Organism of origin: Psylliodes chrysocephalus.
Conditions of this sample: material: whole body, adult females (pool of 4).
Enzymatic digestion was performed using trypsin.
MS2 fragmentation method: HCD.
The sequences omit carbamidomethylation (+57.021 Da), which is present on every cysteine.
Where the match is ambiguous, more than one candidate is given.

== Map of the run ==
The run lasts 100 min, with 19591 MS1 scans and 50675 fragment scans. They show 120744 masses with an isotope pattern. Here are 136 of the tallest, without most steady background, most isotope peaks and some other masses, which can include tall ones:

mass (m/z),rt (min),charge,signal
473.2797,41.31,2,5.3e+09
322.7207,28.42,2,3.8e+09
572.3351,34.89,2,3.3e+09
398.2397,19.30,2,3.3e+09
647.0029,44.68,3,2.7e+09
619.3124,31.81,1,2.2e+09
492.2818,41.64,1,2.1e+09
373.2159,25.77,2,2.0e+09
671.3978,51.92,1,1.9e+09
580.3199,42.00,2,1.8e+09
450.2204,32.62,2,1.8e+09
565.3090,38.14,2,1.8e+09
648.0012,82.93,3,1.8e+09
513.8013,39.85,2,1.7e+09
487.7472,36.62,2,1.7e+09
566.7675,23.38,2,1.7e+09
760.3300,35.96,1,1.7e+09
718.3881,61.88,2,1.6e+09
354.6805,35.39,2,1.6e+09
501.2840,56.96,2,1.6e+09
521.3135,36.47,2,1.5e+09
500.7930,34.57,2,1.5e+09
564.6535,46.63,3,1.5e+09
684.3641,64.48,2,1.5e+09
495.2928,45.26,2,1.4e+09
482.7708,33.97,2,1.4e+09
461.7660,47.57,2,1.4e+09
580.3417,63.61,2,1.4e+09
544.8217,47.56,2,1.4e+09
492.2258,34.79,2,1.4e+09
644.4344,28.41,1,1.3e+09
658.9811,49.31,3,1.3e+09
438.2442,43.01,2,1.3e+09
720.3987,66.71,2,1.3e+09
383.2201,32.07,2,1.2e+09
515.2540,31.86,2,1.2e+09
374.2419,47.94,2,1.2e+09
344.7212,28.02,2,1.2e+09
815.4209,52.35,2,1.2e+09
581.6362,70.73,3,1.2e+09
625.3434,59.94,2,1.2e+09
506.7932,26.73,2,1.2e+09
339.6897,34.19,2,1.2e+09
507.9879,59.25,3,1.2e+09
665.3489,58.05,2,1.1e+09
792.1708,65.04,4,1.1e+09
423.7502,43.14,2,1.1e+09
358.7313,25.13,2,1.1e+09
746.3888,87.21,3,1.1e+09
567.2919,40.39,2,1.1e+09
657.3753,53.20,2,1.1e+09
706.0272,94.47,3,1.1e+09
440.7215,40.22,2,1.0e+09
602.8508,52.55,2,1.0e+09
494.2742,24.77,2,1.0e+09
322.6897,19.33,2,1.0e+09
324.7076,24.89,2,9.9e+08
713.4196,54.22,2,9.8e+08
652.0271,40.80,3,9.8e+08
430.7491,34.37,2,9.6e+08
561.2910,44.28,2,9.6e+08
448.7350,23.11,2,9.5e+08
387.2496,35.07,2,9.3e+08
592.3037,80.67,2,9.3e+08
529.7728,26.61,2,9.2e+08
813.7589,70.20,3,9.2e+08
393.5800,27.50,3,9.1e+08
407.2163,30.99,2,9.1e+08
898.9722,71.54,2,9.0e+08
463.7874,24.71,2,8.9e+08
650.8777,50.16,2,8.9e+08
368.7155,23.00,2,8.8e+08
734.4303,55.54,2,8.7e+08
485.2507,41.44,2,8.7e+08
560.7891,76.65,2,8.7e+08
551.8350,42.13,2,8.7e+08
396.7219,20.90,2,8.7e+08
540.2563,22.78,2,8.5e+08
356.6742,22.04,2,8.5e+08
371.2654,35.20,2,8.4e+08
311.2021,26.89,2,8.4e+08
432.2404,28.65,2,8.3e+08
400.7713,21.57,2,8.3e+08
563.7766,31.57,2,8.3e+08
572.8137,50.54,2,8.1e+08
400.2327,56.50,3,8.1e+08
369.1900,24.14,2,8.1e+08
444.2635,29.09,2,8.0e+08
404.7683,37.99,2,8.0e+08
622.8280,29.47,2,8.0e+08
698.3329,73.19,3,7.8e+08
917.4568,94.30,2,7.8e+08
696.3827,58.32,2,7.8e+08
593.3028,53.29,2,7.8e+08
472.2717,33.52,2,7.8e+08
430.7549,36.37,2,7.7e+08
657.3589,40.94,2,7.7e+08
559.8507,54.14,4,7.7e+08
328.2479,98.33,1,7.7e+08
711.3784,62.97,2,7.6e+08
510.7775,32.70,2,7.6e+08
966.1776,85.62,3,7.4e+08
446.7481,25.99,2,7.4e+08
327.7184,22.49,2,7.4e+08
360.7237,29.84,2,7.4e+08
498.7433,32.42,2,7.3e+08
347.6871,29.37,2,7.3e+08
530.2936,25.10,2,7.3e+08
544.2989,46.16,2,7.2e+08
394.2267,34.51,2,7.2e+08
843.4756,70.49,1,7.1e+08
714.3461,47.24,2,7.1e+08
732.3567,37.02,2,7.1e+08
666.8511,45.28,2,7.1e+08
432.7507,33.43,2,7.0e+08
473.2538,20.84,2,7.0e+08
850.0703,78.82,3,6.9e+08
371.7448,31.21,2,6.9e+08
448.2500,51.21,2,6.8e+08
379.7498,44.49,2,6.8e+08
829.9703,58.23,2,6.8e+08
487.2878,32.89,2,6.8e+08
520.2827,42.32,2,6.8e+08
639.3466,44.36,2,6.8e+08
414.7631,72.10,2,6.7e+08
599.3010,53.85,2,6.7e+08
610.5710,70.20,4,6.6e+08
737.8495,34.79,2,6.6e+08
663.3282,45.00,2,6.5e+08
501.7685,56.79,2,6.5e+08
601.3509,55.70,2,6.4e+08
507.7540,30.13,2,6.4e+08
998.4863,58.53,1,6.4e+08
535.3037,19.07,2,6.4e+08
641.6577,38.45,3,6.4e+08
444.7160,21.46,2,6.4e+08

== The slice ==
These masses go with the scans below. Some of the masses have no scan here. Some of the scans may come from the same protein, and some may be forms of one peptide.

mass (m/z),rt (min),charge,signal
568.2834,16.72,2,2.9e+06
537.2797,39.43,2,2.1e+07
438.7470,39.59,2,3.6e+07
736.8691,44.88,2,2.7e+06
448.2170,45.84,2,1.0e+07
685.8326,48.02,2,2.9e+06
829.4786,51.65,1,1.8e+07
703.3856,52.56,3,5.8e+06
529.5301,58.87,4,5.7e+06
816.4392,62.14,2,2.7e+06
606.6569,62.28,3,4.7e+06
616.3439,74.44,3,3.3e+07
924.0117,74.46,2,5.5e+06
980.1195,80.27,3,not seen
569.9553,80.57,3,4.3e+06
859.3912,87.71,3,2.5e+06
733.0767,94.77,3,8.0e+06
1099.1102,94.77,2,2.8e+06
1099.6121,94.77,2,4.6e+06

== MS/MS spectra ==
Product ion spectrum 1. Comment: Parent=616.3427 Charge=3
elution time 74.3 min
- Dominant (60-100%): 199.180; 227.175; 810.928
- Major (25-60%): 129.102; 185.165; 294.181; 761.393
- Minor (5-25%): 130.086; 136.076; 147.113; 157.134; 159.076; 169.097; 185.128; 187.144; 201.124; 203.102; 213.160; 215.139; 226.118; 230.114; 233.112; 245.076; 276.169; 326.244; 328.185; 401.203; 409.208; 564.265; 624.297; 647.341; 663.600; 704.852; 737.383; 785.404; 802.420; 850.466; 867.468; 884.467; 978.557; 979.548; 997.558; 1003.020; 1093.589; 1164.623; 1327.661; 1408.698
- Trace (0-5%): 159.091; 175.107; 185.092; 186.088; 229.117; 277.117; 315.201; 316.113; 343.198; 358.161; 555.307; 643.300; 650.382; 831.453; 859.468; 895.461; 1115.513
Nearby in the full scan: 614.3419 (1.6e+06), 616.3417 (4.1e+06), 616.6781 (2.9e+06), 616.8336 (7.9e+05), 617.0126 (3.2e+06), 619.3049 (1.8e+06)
Best candidate: ILVLDEADKLLSQDFK (prob. 0.99)
From: RNA helicase (PSYICH_LOCUS1688, A0A9P0CEE1)
Labelled peaks:
147.113,y(1)
294.181,y(2)
409.208,y(3)
624.297,y(5)
737.383,y(6)
850.466,y(7)
978.557,y(8)
1093.589,y(9)
1164.623,y(10)
647.341,y(11)++
1408.698,y(12)
704.852,y(12)++
761.393,y(13)++
810.928,y(14)++
867.468,y(15)++
227.175,b(2)
326.244,b(3)
997.558,b(9)
129.102,y(1)-H2O
130.086,y(1)-NH3
276.169,y(2)-H2O
802.420,y(14)-NH3++
979.548,b(9)-H2O
199.180,a(2)
185.165,int(LV-CO)
201.124,int(LS)
213.160,int(LV)
229.117,int(LD)
245.076,int(DE)
316.113,int(DEA)
328.185,int(VLD)
358.161,int(LDE)

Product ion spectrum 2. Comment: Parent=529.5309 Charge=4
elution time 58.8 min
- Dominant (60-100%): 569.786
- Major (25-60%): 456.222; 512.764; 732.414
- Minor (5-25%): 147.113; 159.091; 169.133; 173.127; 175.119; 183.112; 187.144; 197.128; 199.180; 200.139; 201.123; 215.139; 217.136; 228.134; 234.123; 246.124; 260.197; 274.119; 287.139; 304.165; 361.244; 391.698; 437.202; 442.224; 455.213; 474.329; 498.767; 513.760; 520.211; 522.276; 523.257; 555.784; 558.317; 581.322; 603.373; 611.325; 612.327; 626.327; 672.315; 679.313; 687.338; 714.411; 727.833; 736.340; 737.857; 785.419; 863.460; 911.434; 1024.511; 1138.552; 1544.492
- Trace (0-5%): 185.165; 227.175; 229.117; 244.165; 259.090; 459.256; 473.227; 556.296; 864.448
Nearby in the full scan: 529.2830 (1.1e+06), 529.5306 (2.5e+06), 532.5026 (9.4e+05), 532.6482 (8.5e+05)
Best candidate: HLRDPYEINLMEELTLK with an M+1 precursor (prob. 0.99)
From: RNA helicase (PSYICH_LOCUS1688, A0A9P0CEE1)
Labelled peaks:
147.113,y(1)
260.197,y(2)
361.244,y(3)
474.329,y(4)
603.373,y(5)
732.414,y(6)
863.460,y(7)
522.276,b(4)
391.698,b(6)++
911.434,b(7)
456.222,b(7)++
1024.511,b(8)
512.764,b(8)++
569.786,b(9)++
626.327,b(10)++
187.144,int(LT-CO)
197.128,int(LT-H2O)
200.139,int(IN-CO)
215.139,int(LT)
228.134,int(IN)
259.090,int(EE)
473.227,int(EELT)

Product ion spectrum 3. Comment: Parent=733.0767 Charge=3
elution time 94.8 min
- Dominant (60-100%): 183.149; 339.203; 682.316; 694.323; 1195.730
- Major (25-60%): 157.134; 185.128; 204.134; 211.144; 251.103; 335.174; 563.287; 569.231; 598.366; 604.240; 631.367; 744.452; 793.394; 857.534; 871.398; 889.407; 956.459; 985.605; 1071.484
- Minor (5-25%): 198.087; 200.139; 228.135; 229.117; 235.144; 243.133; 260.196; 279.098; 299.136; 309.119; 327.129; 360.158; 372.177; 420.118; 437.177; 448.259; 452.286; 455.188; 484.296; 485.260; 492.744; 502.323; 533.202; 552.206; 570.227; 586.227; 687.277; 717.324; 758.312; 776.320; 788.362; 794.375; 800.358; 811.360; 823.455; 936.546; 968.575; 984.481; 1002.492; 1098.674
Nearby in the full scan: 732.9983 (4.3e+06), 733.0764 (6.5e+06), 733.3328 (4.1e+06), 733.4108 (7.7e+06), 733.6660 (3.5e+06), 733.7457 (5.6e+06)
Best candidate: AISGCDIATLPIQLIEELIK (prob. 0.99)
From: Transaldolase (PSYICH_LOCUS3816, A0A9P0G939)
Labelled peaks:
260.196,y(2)
502.323,y(4)
631.367,y(5)
744.452,y(6)
857.534,y(7)
1098.674,y(9)
1195.730,y(10)
598.366,y(10)++
185.128,b(2)
604.240,b(6)
717.324,b(7)
788.362,b(8)
889.407,b(9)
1002.492,b(10)
968.575,y(8)-NH3
484.296,y(8)-H2O++
586.227,b(6)-H2O
871.398,b(9)-H2O
984.481,b(10)-H2O
157.134,a(2)
339.203,int(PIQ)
372.177,int(IEE)
420.118,int(SGCD)
452.286,int(LPIQ)
485.260,int(LIEE)

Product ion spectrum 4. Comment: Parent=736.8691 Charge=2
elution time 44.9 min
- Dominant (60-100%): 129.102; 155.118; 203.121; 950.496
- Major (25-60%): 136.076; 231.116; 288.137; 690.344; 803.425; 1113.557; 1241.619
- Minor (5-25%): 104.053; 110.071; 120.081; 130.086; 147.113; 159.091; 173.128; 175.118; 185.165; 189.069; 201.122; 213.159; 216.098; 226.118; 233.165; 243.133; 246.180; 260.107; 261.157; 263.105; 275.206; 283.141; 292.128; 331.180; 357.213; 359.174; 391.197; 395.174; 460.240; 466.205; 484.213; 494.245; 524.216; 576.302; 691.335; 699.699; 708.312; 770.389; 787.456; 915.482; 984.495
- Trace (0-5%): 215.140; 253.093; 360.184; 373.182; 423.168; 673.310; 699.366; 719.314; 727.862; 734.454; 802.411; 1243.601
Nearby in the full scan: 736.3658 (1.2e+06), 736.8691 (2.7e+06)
Best candidate: VMGAYFLNSNEVK with an M+1 precursor (prob. 0.99)
From: Transaldolase (PSYICH_LOCUS3816, A0A9P0G939)
Labelled peaks:
147.113,y(1)
246.180,y(2)
576.302,y(5)
690.344,y(6)
803.425,y(7)
950.496,y(8)
1113.557,y(9)
1241.619,y(11)
231.116,b(2)
288.137,b(3)
359.174,b(4)
129.102,y(1)-H2O
130.086,y(1)-NH3
357.213,y(3)-H2O
673.310,y(6)-NH3
203.121,a(2)
331.180,a(4)
727.862,precursor-NH3++
189.069,int(MG)
233.165,int(FL-CO)
260.107,int(MGA)
261.157,int(FL)
292.128,int(GAY)
423.168,int(MGAY)
104.053,immonium M
120.081,immonium F
136.076,immonium Y

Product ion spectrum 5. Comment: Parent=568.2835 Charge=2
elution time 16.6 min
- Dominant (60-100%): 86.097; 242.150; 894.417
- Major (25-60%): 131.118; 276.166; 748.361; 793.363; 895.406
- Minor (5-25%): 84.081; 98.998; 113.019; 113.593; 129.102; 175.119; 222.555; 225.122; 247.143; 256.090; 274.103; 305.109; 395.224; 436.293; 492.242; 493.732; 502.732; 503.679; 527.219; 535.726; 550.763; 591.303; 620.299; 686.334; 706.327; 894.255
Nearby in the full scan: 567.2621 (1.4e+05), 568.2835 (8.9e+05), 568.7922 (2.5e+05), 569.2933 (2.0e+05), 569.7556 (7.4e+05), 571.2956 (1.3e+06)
Best candidate: IQTSDVTDTR (prob. 0.99)
From: RNA helicase (PSYICH_LOCUS1688, A0A9P0CEE1)
Labelled peaks:
175.119,y(1)
276.166,y(2)
492.242,y(4)
591.303,y(5)
706.327,y(6)
793.363,y(7)
894.417,y(8)
242.150,b(2)
502.732,y(9)-H2O++
225.122,b(2)-NH3
86.097,immonium L/I

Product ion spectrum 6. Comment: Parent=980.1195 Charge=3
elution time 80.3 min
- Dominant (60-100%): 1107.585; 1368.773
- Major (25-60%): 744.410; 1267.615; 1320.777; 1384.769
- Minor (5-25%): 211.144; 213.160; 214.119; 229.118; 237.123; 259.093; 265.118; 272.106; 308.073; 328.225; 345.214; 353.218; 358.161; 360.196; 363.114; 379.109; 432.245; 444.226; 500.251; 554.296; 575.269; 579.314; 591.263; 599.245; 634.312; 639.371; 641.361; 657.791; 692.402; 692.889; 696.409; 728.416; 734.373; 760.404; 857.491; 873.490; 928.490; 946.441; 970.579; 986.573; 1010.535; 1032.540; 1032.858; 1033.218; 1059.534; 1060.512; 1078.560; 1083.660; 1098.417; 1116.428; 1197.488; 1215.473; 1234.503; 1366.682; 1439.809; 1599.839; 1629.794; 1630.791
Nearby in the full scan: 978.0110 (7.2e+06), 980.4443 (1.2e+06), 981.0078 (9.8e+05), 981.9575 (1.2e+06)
Best candidate: TYVNCFDDTVVEEVCPGNFLFSPTK (prob. 0.90)
From: Chitin-binding type-2 domain-containing protein (PSYICH_LOCUS13953, A0A9P0GF50)
Labelled peaks:
345.214,y(3)
432.245,y(4)
579.314,y(5)
692.402,y(6)
1010.535,y(9)
1107.585,y(10)
554.296,y(10)++
1267.615,y(11)
634.312,y(11)++
1366.682,y(12)
265.118,b(2)
1116.428,b(9)
1098.417,b(9)-H2O
1197.488,b(10)-H2O
237.123,a(2)
358.161,int(VEE)
Probable co-eluting peptide: IVM(+15.99)CAPGMLILPVIMER (2+, m/z 980.02): b(2) 213.160, b(3) 360.196, b(5) 591.263, y(6) 744.410, y(7) 857.491, y(8) 970.579, y(9) 1083.660, y(12) 1368.773, y(13) 1439.809, y(14) 1599.839

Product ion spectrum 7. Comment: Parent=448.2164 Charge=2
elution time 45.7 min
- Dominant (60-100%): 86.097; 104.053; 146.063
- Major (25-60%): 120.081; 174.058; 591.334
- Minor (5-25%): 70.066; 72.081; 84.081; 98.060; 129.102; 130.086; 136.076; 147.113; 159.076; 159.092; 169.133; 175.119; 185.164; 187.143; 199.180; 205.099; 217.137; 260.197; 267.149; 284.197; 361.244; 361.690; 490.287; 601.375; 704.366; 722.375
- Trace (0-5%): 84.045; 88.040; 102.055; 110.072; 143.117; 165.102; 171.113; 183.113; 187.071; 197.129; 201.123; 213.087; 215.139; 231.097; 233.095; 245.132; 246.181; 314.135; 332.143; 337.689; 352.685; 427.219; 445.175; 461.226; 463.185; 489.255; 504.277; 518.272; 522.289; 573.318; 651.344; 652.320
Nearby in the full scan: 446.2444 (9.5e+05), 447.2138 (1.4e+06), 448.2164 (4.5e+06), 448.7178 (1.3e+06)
Best candidate: (+42.01)-MMTETLK (prob. 0.99)
From: RNA helicase (PSYICH_LOCUS1688, A0A9P0CEE1)
Labelled peaks:
147.113,y(1)
260.197,y(2)
361.244,y(3)
490.287,y(4)
591.334,y(5)
722.375,y(6)
361.690,y(6)++
174.058,b(1)
129.102,y(1)-H2O
130.086,y(1)-NH3
573.318,y(5)-H2O
704.366,y(6)-H2O
352.685,y(6)-H2O++
146.063,a(1)
187.143,int(TL-CO)
197.129,int(TL-H2O)
205.099,int(MT-CO)
213.087,int(TE-H2O)
215.139,int(TL)
231.097,int(TE)
233.095,int(MT)
314.135,int(TET-H2O)
332.143,int(TET)
463.185,int(MTET)
84.045,immonium E-H2O
84.081,immonium K-NH3
86.097,immonium L/I
102.055,immonium E
104.053,immonium M

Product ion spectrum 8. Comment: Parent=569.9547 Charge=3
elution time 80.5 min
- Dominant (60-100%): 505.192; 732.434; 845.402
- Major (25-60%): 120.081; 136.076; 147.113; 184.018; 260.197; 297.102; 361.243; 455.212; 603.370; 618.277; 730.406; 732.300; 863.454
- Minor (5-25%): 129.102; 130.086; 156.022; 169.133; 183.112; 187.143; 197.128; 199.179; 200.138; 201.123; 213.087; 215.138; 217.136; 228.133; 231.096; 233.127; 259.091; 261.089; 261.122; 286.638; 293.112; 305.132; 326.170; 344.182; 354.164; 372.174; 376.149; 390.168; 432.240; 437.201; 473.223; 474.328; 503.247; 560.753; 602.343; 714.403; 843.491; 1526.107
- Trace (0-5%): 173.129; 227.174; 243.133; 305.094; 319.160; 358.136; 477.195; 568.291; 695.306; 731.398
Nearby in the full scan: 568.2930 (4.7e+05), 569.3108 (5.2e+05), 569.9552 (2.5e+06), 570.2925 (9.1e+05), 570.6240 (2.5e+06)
Best candidate: DPYEINLMEELTLK (prob. 0.99)
From: RNA helicase (PSYICH_LOCUS1688, A0A9P0CEE1)
Labelled peaks:
147.113,y(1)
260.197,y(2)
361.243,y(3)
474.328,y(4)
603.370,y(5)
863.454,y(7)
213.087,b(2)
376.149,b(3)
505.192,b(4)
618.277,b(5)
845.402,b(7)
129.102,y(1)-H2O
130.086,y(1)-NH3
714.403,y(6)-H2O
358.136,b(3)-H2O
477.195,a(4)
187.143,int(LT-CO)
197.128,int(LT-H2O)
200.138,int(IN-CO)
215.138,int(LT)
228.133,int(IN)
231.096,int(EE-CO)
233.127,int(PY-CO)
243.133,int(EI)
259.091,int(EE)
261.089,int(ME)
261.122,int(PY)
293.112,int(YE)
326.170,int(ELT-H2O)
344.182,int(ELT)
354.164,int(EEL-H2O)
372.174,int(EEL)
390.168,int(PYE)
473.223,int(EELT)
503.247,int(PYEI)
136.076,immonium Y

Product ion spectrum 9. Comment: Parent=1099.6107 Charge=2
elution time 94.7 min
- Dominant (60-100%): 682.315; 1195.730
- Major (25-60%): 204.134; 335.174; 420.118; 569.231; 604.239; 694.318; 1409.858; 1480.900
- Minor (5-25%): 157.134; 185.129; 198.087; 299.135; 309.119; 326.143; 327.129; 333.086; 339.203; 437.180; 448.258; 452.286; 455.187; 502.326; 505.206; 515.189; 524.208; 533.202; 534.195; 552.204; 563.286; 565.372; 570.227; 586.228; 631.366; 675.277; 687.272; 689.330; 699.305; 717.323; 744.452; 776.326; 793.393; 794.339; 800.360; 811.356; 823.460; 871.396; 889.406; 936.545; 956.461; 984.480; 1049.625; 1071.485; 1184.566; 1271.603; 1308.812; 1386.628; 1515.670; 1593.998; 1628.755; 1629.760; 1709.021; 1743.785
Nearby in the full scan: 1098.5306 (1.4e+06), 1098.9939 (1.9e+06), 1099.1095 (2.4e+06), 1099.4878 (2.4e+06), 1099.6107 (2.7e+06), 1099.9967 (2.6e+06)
Best candidate: AISGCDIATLPIQLIEELIK with an M+1 precursor (prob. 0.99)
From: Transaldolase (PSYICH_LOCUS3816, A0A9P0G939)
Labelled peaks:
502.326,y(4)
631.366,y(5)
744.452,y(6)
1195.730,y(10)
1308.812,y(11)
1409.858,y(12)
1480.900,y(13)
1593.998,y(14)
1709.021,y(15)
185.129,b(2)
604.239,b(6)
717.323,b(7)
889.406,b(9)
586.228,b(6)-H2O
699.305,b(7)-H2O
871.396,b(9)-H2O
984.480,b(10)-H2O
157.134,a(2)
689.330,a(7)
333.086,int(GCD)
339.203,int(PIQ)
420.118,int(SGCD)
452.286,int(LPIQ)
565.372,int(PIQLI)

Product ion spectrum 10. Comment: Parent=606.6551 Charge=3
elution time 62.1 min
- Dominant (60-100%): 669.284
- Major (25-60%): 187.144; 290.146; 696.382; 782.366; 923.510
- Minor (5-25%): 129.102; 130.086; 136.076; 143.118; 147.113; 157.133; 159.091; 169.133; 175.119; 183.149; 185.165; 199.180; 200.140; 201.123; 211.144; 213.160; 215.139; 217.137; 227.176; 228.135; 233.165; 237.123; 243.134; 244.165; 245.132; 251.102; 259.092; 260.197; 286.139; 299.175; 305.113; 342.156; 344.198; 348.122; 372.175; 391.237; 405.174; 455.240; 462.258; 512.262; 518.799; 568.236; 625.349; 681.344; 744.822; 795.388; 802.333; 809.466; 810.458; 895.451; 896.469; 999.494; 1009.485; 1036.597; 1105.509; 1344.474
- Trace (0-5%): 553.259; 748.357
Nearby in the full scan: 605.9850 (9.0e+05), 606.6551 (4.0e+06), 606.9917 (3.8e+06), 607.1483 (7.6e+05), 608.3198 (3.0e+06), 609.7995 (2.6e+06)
Best candidate: FGHLGIAINLITYDDR (prob. 0.99)
From: RNA helicase (PSYICH_LOCUS1688, A0A9P0CEE1)
Labelled peaks:
175.119,y(1)
290.146,y(2)
405.174,y(3)
568.236,y(4)
669.284,y(5)
782.366,y(6)
895.451,y(7)
342.156,b(3)
455.240,b(4)
512.262,b(5)
625.349,b(6)
696.382,b(7)
809.466,b(8)
923.510,b(9)
462.258,b(9)++
1036.597,b(10)
518.799,b(10)++
187.144,int(IT-CO)
199.180,int(LI-CO)
200.140,int(IN-CO)
215.139,int(IT)
227.176,int(LI)
228.135,int(IN)
136.076,immonium Y

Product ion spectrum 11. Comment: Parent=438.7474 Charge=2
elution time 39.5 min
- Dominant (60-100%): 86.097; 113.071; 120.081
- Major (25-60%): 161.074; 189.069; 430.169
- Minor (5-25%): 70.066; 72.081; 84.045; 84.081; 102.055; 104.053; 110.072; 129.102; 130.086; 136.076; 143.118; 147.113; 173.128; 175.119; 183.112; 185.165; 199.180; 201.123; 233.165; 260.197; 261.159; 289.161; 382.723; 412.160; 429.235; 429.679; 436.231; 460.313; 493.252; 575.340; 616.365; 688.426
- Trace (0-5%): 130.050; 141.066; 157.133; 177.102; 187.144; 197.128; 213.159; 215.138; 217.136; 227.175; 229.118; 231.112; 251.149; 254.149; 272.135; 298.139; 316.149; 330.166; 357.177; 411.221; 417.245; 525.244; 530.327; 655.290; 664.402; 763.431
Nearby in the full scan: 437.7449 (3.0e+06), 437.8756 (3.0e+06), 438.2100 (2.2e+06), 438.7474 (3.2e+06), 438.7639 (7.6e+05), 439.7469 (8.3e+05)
Best candidate: GMLDTVIK (prob. 0.98)
From: RNA helicase (PSYICH_LOCUS1688, A0A9P0CEE1)
Labelled peaks:
147.113,y(1)
260.197,y(2)
460.313,y(4)
575.340,y(5)
688.426,y(6)
189.069,b(2)
129.102,y(1)-H2O
130.086,y(1)-NH3
161.074,a(2)
298.139,int(DTV-H2O)
316.149,int(DTV)
330.166,int(LDT)
429.235,int(LDTV)
72.081,immonium V
84.081,immonium K-NH3
86.097,immonium L/I
104.053,immonium M

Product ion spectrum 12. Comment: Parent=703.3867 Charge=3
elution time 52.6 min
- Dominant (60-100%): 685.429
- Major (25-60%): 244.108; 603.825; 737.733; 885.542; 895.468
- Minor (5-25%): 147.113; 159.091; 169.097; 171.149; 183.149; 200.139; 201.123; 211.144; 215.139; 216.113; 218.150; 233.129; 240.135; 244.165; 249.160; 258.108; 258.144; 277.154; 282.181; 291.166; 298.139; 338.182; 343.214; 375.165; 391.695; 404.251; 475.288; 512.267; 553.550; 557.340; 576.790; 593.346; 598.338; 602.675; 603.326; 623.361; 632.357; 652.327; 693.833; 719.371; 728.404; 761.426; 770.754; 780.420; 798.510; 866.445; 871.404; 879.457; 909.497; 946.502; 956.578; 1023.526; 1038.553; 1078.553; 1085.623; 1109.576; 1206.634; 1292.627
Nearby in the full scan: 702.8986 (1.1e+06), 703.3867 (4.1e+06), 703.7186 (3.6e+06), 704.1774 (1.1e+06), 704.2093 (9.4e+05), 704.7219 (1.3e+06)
Best candidate: GWEKPSPIQEASIPIALSGK (prob. 0.99)
From: RNA helicase (PSYICH_LOCUS1688, A0A9P0CEE1)
Labelled peaks:
147.113,y(1)
291.166,y(3)
404.251,y(4)
475.288,y(5)
685.429,y(7)
343.214,y(7)++
798.510,y(8)
885.542,y(9)
956.578,y(10)
1085.623,y(11)
244.108,b(2)
391.695,b(7)++
895.468,b(8)
1023.526,b(9)
512.267,b(9)++
576.790,b(10)++
909.497,b(17)++
598.338,y(12)-H2O++
1292.627,b(12)-H2O
216.113,a(2)
183.149,int(PI-CO)
201.123,int(SI)
211.144,int(PI)
240.135,int(EK-H2O)
258.108,int(QE)
258.144,int(EK)
282.181,int(PIA)
652.327,int(PSPIQE)
159.091,immonium W

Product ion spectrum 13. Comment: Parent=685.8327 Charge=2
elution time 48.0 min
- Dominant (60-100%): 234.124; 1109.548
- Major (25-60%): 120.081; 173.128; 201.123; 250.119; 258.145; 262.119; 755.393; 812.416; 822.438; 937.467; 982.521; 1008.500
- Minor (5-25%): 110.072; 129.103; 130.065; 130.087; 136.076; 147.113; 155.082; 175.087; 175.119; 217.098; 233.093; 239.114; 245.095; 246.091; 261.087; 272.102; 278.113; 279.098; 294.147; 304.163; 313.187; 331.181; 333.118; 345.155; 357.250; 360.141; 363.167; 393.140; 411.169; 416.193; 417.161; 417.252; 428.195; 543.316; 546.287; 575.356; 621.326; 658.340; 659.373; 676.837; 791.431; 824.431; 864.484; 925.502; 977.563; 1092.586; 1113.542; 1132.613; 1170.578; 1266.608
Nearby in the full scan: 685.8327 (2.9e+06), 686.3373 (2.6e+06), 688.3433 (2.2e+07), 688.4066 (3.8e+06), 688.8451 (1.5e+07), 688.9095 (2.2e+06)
Best candidate: NFTADYIELER (prob. 0.99)
From: Transaldolase (PSYICH_LOCUS3816, A0A9P0G939)
Labelled peaks:
175.119,y(1)
304.163,y(2)
546.287,y(4)
659.373,y(5)
822.438,y(6)
937.467,y(7)
1008.500,y(8)
1109.548,y(9)
262.119,b(2)
363.167,b(3)
245.095,b(2)-NH3
345.155,b(3)-H2O
416.193,b(4)-H2O
234.124,a(2)
279.098,int(DY)
120.081,immonium F
136.076,immonium Y

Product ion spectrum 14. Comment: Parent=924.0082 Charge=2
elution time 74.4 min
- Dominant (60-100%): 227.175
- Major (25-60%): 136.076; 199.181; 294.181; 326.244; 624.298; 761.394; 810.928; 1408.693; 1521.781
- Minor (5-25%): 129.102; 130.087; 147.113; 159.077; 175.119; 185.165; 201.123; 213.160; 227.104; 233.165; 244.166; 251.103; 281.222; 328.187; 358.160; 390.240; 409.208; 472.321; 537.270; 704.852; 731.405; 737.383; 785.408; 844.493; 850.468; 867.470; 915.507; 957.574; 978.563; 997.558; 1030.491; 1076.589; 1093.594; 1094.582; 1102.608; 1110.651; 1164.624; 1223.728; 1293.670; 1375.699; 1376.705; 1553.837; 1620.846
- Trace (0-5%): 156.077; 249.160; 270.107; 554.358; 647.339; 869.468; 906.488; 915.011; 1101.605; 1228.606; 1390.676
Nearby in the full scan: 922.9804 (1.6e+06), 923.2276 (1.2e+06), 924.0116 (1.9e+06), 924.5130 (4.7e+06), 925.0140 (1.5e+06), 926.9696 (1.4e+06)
The same neutral mass as scan 1, at another charge and at about the same time. Shared peaks include scan 1's y(9), y(10), y(11)++, y(12), y(12)++, y(13)++, y(14)++ and y(15)++.
Best candidate: ILVLDEADKLLSQDFK (prob. 0.99)
From: RNA helicase (PSYICH_LOCUS1688, A0A9P0CEE1)
Labelled peaks:
147.113,y(1)
294.181,y(2)
409.208,y(3)
537.270,y(4)
624.298,y(5)
737.383,y(6)
850.468,y(7)
978.563,y(8)
1093.594,y(9)
1164.624,y(10)
1293.670,y(11)
647.339,y(11)++
1408.693,y(12)
704.852,y(12)++
1521.781,y(13)
761.394,y(13)++
1620.846,y(14)
810.928,y(14)++
867.470,y(15)++
227.175,b(2)
326.244,b(3)
554.358,b(5)
869.468,b(8)
997.558,b(9)
1110.651,b(10)
1223.728,b(11)
1553.837,b(14)
129.102,y(1)-H2O
130.087,y(1)-NH3
1390.676,y(12)-H2O
199.181,a(2)
915.011,precursor-H2O++
915.507,precursor-NH3++
185.165,int(LV-CO)
201.123,int(LS)
213.160,int(LV)
328.187,int(VLD)
358.160,int(LDE)

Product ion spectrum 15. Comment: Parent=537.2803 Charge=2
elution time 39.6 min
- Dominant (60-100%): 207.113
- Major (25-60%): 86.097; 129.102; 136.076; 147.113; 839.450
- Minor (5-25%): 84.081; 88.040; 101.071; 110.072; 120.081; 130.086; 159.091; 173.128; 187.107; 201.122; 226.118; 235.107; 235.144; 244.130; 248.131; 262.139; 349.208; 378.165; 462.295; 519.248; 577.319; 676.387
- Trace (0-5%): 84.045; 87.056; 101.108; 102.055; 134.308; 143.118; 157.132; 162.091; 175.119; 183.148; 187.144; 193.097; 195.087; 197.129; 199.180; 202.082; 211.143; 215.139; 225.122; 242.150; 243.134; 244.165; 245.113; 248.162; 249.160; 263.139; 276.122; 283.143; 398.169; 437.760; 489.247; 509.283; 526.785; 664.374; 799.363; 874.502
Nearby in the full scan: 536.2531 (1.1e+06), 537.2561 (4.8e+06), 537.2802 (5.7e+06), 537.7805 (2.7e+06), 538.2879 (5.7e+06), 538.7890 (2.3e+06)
Best candidate: SFYVDITTK (prob. 0.99)
From: Chitin-binding type-2 domain-containing protein (PSYICH_LOCUS13953, A0A9P0GF50)
Labelled peaks:
147.113,y(1)
248.162,y(2)
349.208,y(3)
462.295,y(4)
577.319,y(5)
676.387,y(6)
839.450,y(7)
235.107,b(2)
398.169,b(3)
129.102,y(1)-H2O
130.086,y(1)-NH3
207.113,a(2)
187.144,int(IT-CO)
197.129,int(IT-H2O)
215.139,int(IT)
235.144,int(YV-CO)
263.139,int(YV)
378.165,int(YVD)
84.081,immonium K-NH3
86.097,immonium L/I
88.040,immonium D
101.108,immonium K
120.081,immonium F
136.076,immonium Y

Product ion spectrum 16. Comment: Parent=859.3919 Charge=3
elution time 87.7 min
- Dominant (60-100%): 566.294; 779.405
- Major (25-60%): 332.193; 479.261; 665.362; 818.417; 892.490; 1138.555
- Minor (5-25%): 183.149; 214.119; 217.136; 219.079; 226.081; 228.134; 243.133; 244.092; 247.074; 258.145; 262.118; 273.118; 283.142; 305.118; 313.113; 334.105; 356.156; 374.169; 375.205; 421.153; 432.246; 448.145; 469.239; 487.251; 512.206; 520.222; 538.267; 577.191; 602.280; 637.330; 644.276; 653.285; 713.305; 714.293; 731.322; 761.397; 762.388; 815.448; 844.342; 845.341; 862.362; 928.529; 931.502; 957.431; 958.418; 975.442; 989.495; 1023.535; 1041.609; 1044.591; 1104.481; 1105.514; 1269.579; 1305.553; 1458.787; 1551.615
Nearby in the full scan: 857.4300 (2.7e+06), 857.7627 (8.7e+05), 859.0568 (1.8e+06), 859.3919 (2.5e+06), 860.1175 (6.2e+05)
Best candidate: TGNTLDEMIENSMDMINVSFGQK with an M+2 precursor (prob. 0.99)
From: Transaldolase (PSYICH_LOCUS3816, A0A9P0G939)
Labelled peaks:
332.193,y(3)
479.261,y(4)
566.294,y(5)
665.362,y(6)
779.405,y(7)
892.490,y(8)
1023.535,y(9)
1138.555,y(10)
1269.579,y(11)
273.118,b(3)
374.169,b(4)
487.251,b(5)
602.280,b(6)
731.322,b(7)
862.362,b(8)
975.442,b(9)
1104.481,b(10)
1305.553,b(12)
1551.615,b(14)
258.145,y(2)-NH3
761.397,y(7)-H2O
762.388,y(7)-NH3
356.156,b(4)-H2O
469.239,b(5)-H2O
713.305,b(7)-H2O
714.293,b(7)-NH3
844.342,b(8)-H2O
845.341,b(8)-NH3
957.431,b(9)-H2O
958.418,b(9)-NH3
214.119,int(NV)
219.079,int(SM)
226.081,int(EN-H2O)
228.134,int(IN)
243.133,int(IE)
244.092,int(EN)
247.074,int(MD)
334.105,int(SMD)

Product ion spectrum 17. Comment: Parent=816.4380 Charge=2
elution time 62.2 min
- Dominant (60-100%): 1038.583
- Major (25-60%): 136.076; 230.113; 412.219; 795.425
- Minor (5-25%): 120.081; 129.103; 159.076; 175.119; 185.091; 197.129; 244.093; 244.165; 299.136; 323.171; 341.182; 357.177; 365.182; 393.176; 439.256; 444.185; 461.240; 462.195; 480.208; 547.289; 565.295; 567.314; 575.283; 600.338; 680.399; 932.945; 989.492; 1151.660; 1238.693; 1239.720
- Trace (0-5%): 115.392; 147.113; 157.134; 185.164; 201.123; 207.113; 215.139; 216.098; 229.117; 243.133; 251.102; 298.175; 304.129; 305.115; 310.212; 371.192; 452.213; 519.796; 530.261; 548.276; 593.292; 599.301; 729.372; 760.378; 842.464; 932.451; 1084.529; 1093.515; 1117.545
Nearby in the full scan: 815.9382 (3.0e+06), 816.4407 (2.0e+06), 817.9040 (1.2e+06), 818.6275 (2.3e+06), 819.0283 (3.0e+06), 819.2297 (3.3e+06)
Best candidate: TGAYSIPVLEQIDPK with an M+1 precursor (prob. 0.99)
From: RNA helicase (PSYICH_LOCUS1688, A0A9P0CEE1)
Labelled peaks:
147.113,y(1)
244.165,y(2)
600.338,y(5)
729.372,y(6)
842.464,y(7)
1038.583,y(9)
519.796,y(9)++
1151.660,y(10)
1238.693,y(11)
159.076,b(2)
230.113,b(3)
393.176,b(4)
480.208,b(5)
593.292,b(6)
129.103,y(1)-H2O
341.182,y(3)-H2O
462.195,b(5)-H2O
575.283,b(6)-H2O
365.182,a(4)
452.213,a(5)
565.295,a(6)
197.129,int(PV)
201.123,int(SI)
215.139,int(LE-CO)
229.117,int(ID)
243.133,int(LE)
251.102,int(YS)
298.175,int(SIP)
310.212,int(IPV)
357.177,int(QID)
371.192,int(LEQ)
439.256,int(PVLE)
461.240,int(YSIP)
567.314,int(PVLEQ)
680.399,int(PVLEQI)
136.076,immonium Y

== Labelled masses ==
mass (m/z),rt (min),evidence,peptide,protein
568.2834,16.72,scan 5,IQTSDVTDTR,RNA helicase (A0A9P0CEE1)
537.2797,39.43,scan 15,SFYVDITTK,Chitin-binding type-2 domain-containing protein (A0A9P0GF50)
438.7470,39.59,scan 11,GMLDTVIK,RNA helicase (A0A9P0CEE1)
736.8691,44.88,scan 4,VMGAYFLNSNEVK with an M+1 precursor,Transaldolase (A0A9P0G939)
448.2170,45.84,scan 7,(+42.01)-MMTETLK,RNA helicase (A0A9P0CEE1)
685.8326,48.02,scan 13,NFTADYIELER,Transaldolase (A0A9P0G939)
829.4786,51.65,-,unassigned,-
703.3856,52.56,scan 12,GWEKPSPIQEASIPIALSGK,RNA helicase (A0A9P0CEE1)
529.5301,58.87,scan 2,HLRDPYEINLMEELTLK with an M+1 precursor,RNA helicase (A0A9P0CEE1)
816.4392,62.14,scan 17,TGAYSIPVLEQIDPK with an M+1 precursor,RNA helicase (A0A9P0CEE1)
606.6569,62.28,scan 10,FGHLGIAINLITYDDR,RNA helicase (A0A9P0CEE1)
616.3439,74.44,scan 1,ILVLDEADKLLSQDFK,RNA helicase (A0A9P0CEE1)
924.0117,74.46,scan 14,ILVLDEADKLLSQDFK,RNA helicase (A0A9P0CEE1)
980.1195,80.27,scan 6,TYVNCFDDTVVEEVCPGNFLFSPTK,Chitin-binding type-2 domain-containing protein (A0A9P0GF50)
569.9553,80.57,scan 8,DPYEINLMEELTLK,RNA helicase (A0A9P0CEE1)
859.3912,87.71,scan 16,TGNTLDEMIENSMDMINVSFGQK with an M+2 precursor,Transaldolase (A0A9P0G939)
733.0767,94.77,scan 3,AISGCDIATLPIQLIEELIK,Transaldolase (A0A9P0G939)
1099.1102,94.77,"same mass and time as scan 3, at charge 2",AISGCDIATLPIQLIEELIK,Transaldolase (A0A9P0G939)
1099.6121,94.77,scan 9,AISGCDIATLPIQLIEELIK with an M+1 precursor,Transaldolase (A0A9P0G939)

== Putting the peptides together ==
- Scans 1, 2, 5, 7, 8, 10, 11, 12, 14 and 17: 9 peptides of RNA helicase (PSYICH_LOCUS1688, A0A9P0CEE1). These scans cover residues 1-7, 43-52, 73-92, 105-119, 199-222, 248-264 and 385-400 of its 441 residues.
- Scans 3, 4, 9, 13 and 16: 4 peptides of Transaldolase (PSYICH_LOCUS3816, A0A9P0G939). These scans cover residues 62-84, 221-253 and 298-308 of its 319 residues.
- Scans 6 and 15: 2 peptides of Chitin-binding type-2 domain-containing protein (PSYICH_LOCUS13953, A0A9P0GF50). These scans cover residues 112-136 and 320-328 of its 340 residues.